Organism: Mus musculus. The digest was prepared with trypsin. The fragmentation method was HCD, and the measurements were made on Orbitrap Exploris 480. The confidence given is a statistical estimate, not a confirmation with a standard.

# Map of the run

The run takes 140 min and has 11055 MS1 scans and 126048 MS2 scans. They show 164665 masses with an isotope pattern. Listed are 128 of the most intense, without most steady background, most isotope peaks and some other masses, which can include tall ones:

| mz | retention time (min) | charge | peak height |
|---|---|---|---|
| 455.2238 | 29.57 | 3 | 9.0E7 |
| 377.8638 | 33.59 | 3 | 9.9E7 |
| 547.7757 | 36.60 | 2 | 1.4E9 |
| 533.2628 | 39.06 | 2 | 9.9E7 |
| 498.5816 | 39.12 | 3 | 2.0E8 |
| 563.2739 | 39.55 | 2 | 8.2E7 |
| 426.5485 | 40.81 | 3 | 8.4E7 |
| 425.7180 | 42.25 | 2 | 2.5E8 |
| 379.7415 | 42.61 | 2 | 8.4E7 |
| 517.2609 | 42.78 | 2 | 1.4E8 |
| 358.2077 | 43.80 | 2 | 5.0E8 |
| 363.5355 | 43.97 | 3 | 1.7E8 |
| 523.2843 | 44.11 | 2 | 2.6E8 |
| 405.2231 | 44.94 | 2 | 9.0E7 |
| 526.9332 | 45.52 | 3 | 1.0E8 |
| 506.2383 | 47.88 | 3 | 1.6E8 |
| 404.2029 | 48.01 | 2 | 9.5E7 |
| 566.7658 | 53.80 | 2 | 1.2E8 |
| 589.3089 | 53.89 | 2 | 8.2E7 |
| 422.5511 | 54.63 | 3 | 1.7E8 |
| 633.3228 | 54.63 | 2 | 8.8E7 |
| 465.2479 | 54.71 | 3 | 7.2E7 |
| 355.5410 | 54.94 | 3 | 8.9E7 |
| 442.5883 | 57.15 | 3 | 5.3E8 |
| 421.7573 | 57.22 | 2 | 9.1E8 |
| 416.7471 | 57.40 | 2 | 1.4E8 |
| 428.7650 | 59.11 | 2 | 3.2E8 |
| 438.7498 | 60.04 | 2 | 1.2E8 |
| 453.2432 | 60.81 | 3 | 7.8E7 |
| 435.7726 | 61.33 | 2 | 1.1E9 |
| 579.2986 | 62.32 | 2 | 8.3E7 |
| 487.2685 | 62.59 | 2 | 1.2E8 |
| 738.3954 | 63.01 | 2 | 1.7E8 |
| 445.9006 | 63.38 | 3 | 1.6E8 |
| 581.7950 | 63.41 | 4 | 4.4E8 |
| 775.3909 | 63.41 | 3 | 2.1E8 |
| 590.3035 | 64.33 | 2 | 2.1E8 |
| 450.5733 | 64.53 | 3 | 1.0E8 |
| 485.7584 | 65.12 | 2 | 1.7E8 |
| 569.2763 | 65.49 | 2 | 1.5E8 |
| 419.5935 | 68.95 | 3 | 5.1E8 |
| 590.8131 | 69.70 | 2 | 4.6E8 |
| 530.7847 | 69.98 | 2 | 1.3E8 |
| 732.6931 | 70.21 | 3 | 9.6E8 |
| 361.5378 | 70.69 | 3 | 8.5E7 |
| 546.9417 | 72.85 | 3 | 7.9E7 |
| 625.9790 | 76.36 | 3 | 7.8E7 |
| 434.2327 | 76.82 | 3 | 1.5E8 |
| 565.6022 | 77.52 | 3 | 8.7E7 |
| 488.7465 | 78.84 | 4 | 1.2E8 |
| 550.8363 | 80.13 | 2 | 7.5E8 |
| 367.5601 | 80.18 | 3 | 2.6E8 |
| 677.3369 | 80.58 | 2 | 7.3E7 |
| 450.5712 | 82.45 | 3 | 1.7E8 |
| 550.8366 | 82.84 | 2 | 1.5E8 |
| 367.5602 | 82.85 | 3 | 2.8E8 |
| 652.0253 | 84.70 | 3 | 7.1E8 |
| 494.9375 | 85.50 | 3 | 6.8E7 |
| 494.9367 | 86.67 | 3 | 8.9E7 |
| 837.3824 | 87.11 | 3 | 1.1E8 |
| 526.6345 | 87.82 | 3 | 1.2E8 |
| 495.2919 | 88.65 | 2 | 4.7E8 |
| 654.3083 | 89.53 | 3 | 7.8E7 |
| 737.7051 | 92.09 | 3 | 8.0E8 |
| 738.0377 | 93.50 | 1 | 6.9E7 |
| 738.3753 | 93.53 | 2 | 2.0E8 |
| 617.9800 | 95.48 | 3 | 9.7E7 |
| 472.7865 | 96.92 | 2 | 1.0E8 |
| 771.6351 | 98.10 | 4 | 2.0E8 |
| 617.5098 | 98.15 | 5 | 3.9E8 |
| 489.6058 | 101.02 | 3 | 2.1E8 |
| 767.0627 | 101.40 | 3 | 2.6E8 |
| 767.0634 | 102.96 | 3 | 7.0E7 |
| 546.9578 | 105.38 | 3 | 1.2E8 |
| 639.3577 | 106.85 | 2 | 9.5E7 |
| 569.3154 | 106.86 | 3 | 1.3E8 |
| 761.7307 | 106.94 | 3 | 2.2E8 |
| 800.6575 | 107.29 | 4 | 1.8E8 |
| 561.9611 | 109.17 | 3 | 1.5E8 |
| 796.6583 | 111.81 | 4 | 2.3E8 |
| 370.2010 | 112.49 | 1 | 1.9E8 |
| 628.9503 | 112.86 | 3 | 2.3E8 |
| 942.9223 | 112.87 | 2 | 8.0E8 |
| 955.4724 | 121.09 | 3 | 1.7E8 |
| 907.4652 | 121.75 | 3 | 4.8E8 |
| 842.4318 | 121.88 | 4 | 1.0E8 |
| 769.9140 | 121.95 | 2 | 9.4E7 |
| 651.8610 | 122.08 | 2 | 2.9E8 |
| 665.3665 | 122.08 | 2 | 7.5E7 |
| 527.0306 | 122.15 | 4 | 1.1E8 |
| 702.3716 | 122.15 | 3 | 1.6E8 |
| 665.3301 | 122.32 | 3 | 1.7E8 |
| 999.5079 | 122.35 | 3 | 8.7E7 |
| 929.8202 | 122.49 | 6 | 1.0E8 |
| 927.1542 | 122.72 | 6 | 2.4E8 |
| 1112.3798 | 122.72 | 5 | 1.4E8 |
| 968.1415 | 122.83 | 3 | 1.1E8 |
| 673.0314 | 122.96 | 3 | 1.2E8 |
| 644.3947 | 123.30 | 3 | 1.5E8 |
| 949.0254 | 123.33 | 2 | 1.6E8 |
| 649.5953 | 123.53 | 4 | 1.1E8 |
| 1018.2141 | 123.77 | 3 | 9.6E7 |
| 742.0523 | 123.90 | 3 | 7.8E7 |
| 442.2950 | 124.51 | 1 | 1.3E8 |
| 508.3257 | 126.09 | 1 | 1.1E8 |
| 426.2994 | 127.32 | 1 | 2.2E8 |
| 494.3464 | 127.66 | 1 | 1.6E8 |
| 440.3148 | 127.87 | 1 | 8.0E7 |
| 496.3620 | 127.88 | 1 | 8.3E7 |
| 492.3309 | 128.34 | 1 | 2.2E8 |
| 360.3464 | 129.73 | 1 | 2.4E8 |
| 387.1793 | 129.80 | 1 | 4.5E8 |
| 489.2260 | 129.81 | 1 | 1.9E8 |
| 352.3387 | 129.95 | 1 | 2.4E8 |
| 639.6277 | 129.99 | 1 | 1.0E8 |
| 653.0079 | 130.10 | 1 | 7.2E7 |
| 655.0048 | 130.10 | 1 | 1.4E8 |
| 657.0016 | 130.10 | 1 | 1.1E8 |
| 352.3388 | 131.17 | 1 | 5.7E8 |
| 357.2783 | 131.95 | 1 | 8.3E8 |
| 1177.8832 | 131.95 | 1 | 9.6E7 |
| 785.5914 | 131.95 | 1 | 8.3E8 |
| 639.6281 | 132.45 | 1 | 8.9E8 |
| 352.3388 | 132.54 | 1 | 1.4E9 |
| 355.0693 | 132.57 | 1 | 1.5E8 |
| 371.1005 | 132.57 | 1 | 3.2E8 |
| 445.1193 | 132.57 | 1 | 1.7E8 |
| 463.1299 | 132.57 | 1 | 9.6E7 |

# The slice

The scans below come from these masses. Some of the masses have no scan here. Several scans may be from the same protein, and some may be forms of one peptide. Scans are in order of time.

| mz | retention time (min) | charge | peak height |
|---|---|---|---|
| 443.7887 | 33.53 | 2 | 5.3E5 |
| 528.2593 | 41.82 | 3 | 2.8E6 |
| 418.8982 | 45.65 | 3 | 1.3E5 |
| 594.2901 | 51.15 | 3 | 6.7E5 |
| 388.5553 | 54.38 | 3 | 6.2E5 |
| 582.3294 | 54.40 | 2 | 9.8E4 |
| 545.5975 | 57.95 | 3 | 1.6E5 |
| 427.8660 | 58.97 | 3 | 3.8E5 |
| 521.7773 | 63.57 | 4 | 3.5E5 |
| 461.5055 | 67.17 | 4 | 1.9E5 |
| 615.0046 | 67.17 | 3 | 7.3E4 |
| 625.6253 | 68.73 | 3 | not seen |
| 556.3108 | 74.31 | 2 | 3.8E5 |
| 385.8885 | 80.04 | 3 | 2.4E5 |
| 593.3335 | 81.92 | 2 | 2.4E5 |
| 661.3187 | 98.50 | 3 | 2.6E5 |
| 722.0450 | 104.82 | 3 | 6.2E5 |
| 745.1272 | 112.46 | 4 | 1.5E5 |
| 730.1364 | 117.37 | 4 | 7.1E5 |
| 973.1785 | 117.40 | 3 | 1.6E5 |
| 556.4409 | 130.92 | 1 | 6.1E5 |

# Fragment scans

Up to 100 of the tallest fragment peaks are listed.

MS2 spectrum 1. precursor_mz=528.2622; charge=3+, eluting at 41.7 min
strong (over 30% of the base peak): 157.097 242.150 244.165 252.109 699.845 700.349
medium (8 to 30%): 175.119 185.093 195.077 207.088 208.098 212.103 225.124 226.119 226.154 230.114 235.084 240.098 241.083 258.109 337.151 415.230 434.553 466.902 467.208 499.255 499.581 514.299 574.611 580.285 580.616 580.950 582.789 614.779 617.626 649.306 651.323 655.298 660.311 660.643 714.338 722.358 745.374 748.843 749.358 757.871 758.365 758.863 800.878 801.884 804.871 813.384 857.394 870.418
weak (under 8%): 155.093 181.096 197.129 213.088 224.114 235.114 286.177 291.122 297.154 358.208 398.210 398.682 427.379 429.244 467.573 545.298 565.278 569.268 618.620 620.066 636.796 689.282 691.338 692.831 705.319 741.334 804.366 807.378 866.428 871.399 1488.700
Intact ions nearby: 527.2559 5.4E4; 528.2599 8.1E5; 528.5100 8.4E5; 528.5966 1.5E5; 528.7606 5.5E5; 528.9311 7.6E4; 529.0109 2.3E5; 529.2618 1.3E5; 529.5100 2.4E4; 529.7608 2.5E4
Top hit: SPPHSNFRDQLER (prob. 90%)
Peak assignments:
mz,ion
175.119,y1+
545.298,y4+
582.789,y9++
651.323,y10++
699.845,y11++
466.902,y11+++
185.093,b2+
691.338,y11-NH3++
157.097,a2+
700.349,y11++ M+1

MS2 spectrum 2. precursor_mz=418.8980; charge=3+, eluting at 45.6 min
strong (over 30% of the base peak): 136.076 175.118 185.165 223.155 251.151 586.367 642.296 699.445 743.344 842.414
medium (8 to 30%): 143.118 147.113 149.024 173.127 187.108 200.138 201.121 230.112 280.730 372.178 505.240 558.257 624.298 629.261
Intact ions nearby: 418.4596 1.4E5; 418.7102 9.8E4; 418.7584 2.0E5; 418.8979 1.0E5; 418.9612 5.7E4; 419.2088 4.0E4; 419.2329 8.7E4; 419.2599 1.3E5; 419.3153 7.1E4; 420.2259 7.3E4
Top hit: LSVIVTHSNER (prob. 99%)
Peak assignments:
mz,ion
175.118,y1+
505.240,y4+
642.296,y5+
743.344,y6+
372.178,y6++
842.414,y7+
201.121,b2+
173.127,a2+

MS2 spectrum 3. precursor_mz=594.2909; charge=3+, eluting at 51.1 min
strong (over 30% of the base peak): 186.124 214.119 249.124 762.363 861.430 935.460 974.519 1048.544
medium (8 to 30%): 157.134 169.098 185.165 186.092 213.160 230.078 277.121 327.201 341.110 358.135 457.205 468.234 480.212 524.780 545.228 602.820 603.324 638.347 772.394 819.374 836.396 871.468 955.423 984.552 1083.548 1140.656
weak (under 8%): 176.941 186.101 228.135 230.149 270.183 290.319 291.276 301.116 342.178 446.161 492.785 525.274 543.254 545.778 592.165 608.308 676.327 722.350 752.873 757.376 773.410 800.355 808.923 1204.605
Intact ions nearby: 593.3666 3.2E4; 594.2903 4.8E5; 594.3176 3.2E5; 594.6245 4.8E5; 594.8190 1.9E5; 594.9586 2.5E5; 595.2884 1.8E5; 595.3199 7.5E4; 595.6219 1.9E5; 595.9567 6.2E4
Top hit: FEDNAGVIVNNKGEM(ox)K (prob. 99%)
Peak assignments:
mz,ion
480.212,y4+
608.308,y5+
722.350,y6+
836.396,y7+
935.460,y8+
468.234,y8++
1048.544,y9+
524.780,y9++
602.820,y11++
638.347,y12++
752.873,y14++
277.121,b2+
230.149,y2-CH4SO+
772.394,y7-CH4SO+
819.374,y7-NH3+
871.468,y8-CH4SO+
984.552,y9-CH4SO+
249.124,a2+
228.135,int(AGV)
270.183,int(GVI)
301.116,int(DNA)
327.201,int(IVN)
342.178,int(NAGV)
358.135,int(DNAG)
603.324,y11++ M+1

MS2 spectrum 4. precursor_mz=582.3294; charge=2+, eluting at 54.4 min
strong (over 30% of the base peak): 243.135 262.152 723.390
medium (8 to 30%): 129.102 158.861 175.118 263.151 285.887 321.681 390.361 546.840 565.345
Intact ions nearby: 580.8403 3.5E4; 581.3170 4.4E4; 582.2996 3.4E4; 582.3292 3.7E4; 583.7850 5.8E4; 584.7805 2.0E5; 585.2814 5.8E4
Top hit: LEVVPGVHASR (prob. 90%)
Peak assignments:
mz,ion
175.118,y1+
262.152,y2+
723.390,y7+
243.135,b2+

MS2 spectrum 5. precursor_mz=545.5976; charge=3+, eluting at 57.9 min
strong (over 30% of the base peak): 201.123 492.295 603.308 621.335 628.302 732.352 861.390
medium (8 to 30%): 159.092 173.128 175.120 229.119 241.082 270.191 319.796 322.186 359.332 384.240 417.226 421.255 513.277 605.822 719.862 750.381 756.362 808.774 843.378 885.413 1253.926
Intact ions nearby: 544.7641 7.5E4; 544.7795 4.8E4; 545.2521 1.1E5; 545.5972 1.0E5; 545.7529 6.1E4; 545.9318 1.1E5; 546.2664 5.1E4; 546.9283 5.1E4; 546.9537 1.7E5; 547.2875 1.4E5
Top hit: RINEDQEEEAVFR (prob. 99%)
Peak assignments:
mz,ion
175.120,y1+
322.186,y2+
421.255,y3+
492.295,y4+
621.335,y5+
750.381,y6+
270.191,b2+
384.240,b3+
513.277,b4+
628.302,b5+
756.362,b6+
885.413,b7+

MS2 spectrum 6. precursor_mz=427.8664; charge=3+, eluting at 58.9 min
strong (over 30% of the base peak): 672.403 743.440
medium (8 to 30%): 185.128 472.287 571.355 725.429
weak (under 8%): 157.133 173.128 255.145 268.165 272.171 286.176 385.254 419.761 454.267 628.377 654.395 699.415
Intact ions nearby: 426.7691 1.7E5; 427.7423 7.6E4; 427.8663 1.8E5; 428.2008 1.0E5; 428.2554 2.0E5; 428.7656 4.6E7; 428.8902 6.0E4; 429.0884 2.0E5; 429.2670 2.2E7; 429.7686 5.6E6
Top hit: TDWDAGFKEGR (prob. 60%)
Peak assignments: no assignments

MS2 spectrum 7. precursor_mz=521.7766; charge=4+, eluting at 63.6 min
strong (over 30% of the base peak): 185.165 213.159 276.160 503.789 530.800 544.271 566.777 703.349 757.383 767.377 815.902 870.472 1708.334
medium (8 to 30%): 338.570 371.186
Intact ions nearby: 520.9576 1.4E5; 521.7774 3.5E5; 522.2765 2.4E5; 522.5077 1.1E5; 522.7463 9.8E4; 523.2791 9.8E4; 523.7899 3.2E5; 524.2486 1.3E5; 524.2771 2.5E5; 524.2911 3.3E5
Top hit: LVLQPQSSVHETVDGYRR (prob. 90%)
Peak assignments:
mz,ion
276.160,y4++
566.777,y9++
703.349,y12++
767.377,y13++
815.902,y14++
544.271,y14+++
213.159,b2+
185.165,a2+

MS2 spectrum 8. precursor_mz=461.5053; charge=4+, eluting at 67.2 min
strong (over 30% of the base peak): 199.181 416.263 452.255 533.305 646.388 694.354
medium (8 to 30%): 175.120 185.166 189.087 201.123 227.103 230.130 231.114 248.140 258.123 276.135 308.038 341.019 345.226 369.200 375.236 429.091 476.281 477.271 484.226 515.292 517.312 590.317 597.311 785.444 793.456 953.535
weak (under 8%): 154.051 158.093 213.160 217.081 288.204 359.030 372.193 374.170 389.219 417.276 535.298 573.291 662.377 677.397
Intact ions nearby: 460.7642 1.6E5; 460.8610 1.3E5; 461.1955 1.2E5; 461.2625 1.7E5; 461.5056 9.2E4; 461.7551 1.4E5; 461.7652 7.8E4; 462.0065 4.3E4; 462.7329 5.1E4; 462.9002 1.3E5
Top hit: LVAHNLHPAPEFTAAVR (prob. 99%)
Peak assignments:
mz,ion
175.120,y1+
345.226,y3+
416.263,y4+
517.312,y5+
213.160,b2+
535.298,b5+
785.444,b7+
953.535,b9+
477.271,b9++
590.317,b11++
158.093,y1-NH3+
185.166,a2+
374.170,int(PEF)

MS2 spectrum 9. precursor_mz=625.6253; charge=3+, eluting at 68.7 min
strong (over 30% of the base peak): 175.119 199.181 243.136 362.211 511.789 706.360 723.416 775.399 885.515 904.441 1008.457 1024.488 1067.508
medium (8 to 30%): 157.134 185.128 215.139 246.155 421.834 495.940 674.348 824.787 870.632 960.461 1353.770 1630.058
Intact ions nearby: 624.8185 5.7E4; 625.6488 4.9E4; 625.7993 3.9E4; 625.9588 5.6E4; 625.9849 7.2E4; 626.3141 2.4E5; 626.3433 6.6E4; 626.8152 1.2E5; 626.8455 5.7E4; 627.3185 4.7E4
Top hit: unassigned

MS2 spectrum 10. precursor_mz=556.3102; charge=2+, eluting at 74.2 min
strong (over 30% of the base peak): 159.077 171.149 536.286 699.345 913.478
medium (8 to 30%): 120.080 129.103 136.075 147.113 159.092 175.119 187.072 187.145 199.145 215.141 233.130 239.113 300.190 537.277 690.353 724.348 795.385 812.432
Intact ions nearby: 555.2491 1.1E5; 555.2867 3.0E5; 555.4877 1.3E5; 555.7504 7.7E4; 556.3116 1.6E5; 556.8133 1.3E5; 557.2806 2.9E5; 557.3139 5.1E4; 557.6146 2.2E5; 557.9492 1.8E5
Top hit: VVTLYPYTR (prob. 99%)
Peak assignments:
mz,ion
175.119,y1+
536.286,y4+
699.345,y5+
812.432,y6+
913.478,y7+
199.145,b2+
300.190,b3+
171.149,a2+
187.145,int(TL-CO)
215.141,int(TL)
136.075,immonium Y

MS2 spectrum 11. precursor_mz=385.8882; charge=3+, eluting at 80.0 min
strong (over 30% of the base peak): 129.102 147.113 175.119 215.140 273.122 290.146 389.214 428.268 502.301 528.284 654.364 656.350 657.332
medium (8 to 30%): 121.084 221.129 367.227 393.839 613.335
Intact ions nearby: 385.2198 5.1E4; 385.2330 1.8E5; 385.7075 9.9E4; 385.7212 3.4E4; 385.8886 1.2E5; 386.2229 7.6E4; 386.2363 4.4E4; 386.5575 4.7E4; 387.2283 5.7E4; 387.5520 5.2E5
Top hit: KWLPELVDR (prob. 99%)
Peak assignments:
mz,ion
175.119,y1+
290.146,y2+
389.214,y3+
502.301,y4+
428.268,b3+
654.364,b5+
273.122,y2-NH3+
613.335,y5-H2O+

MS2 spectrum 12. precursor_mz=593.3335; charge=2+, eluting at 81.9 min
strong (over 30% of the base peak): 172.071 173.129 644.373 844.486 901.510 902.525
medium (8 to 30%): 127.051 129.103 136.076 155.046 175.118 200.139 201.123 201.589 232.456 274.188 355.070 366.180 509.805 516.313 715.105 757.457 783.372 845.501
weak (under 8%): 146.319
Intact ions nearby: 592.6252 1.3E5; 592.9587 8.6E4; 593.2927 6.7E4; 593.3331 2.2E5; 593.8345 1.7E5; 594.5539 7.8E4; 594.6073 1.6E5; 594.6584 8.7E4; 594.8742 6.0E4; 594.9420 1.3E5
Top hit: GNLGSLQLEVR (prob. 99%)
Peak assignments:
mz,ion
175.118,y1+
274.188,y2+
516.313,y4+
644.373,y5+
757.457,y6+
844.486,y7+
901.510,y8+
172.071,b2+
155.046,b2-NH3+
173.129,int(SL-CO)
201.123,int(SL)

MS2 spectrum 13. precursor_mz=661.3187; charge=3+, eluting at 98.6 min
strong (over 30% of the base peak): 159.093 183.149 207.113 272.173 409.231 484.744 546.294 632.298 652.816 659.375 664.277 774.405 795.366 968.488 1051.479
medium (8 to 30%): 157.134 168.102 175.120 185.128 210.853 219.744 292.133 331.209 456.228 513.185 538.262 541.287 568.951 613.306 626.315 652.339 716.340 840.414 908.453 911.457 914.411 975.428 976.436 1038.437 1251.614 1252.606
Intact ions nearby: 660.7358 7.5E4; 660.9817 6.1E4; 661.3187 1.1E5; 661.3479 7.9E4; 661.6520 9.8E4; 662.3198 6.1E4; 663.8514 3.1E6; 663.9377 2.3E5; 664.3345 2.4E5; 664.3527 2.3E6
Top hit: SFGSSHIMQVIYADDVGR (prob. 90%)
Peak assignments:
mz,ion
175.120,y1+
331.209,y3+
632.298,y6+
795.366,y7+
908.453,y8+
292.133,b3+
716.340,b7+
975.428,b9+
207.113,a2+
976.436,b9+ M+1

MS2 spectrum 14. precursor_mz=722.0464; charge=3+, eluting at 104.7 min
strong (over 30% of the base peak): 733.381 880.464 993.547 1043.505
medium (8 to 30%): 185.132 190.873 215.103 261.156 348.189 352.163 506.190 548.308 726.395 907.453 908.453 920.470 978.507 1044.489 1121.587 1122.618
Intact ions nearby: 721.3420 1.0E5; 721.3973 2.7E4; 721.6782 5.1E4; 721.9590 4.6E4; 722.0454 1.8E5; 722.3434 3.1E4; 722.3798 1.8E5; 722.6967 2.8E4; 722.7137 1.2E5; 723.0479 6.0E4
Top hit: IIGAHFSPGLQYFGQSLSGGK (prob. 90%)
Peak assignments:
mz,ion
261.156,y3+
348.189,y4+
548.308,y6+
733.381,y8+
1043.505,y10+
726.395,b7+
880.464,b9+
993.547,b10+

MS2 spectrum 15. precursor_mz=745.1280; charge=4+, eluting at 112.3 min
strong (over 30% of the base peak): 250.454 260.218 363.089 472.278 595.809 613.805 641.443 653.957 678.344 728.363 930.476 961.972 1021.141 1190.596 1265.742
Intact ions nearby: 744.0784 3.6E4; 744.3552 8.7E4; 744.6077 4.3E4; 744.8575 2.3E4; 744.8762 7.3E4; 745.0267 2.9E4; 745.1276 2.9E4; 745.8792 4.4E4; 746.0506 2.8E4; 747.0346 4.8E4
Top hit: VAHDSSKDSVTVFVSNLPYSIEEPEVK as its M+1 isotope (prob. 60%)
Peak assignments:
mz,ion
472.278,y4+
930.476,y8+
1190.596,y10+
613.805,b12++
728.363,b14-NH3++

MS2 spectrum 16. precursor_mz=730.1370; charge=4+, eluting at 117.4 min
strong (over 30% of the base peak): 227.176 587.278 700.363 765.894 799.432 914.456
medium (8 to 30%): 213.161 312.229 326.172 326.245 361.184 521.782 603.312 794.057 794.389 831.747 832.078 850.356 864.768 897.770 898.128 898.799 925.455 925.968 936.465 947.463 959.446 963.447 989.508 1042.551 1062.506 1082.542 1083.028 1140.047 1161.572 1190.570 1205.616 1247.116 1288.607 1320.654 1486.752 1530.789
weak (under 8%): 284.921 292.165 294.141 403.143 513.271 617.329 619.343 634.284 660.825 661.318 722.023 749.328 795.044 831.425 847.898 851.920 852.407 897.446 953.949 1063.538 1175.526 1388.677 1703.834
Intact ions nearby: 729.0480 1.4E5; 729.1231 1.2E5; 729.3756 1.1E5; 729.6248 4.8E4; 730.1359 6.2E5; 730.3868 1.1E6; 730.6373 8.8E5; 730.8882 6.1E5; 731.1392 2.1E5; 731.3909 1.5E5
Top hit: ILVVITDGEKFGDPLDYKDVIPEADR (prob. 99%)
Peak assignments:
mz,ion
361.184,y3+
587.278,y5+
294.141,y5++
700.363,y6+
799.432,y7+
914.456,y8+
1042.551,y9+
521.782,y9++
1205.616,y10+
603.312,y10++
1320.654,y11+
660.825,y11++
1530.789,y13+
765.894,y13++
851.920,y15++
925.455,y16++
989.508,y17++
1082.542,y19++
722.023,y19+++
1140.047,y20++
1190.570,y21++
794.057,y21+++
1247.116,y22++
831.747,y22+++
864.768,y23+++
227.176,b2+
326.245,b3+
513.271,y9-NH3++
213.161,int(LV)
292.165,int(YK)
312.229,int(LVV)
326.172,int(DPL)
617.329,int(PLDYK)
794.389,y21+++ M+1
832.078,y22+++ M+1

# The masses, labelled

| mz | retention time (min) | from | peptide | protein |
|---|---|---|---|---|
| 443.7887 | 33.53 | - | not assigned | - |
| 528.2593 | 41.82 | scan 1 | SPPHSNFRDQLER | Itgam |
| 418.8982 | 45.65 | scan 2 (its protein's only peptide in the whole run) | LSVIVTHSNER | Bag1 (rests on one peptide) |
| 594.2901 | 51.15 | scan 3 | FEDNAGVIVNNKGEM(ox)K | Rpl23 |
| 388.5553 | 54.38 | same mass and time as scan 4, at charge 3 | LEVVPGVHASR | Rasa4 |
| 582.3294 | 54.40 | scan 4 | LEVVPGVHASR | Rasa4 |
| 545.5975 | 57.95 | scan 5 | RINEDQEEEAVFR | Engase |
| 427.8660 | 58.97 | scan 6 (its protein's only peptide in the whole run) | TDWDAGFKEGR (uncertain) | Ncbp2, if the peptide is right (rests on one peptide) |
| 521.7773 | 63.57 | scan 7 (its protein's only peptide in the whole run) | LVLQPQSSVHETVDGYRR | Exoc6 (rests on one peptide) |
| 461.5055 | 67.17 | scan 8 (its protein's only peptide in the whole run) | LVAHNLHPAPEFTAAVR | Oas3 (rests on one peptide) |
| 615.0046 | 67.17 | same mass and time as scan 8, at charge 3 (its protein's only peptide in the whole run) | LVAHNLHPAPEFTAAVR | Oas3 (rests on one peptide) |
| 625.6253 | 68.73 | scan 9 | not assigned | - |
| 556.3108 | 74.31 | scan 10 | VVTLYPYTR | Abi3 |
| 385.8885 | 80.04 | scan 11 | KWLPELVDR | Aldh6a1 |
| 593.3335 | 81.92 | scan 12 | GNLGSLQLEVR | Rasa4 |
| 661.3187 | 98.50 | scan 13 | SFGSSHIMQVIYADDVGR | Rasa4 |
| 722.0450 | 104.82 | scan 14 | IIGAHFSPGLQYFGQSLSGGK | Itgam |
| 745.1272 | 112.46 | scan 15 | VAHDSSKDSVTVFVSNLPYSIEEPEVK as its M+1 isotope (uncertain) | Sart3, if the peptide is right |
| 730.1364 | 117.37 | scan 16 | ILVVITDGEKFGDPLDYKDVIPEADR | Itgam |
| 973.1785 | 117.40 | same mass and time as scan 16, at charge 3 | ILVVITDGEKFGDPLDYKDVIPEADR | Itgam |
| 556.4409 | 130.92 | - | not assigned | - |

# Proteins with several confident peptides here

- Scans 1, 14 and 16: 3 peptides of Integrin alpha-M (Itgam, P05555). These scans cover residues 252-277, 571-591 and 1005-1017 of its 1153 residues.
- Scans 4, 12 and 13: 3 peptides of Ras GTPase-activating protein 4 (Rasa4, Q6PFQ7). These scans cover residues 124-134, 246-256 and 629-646 of its 802 residues.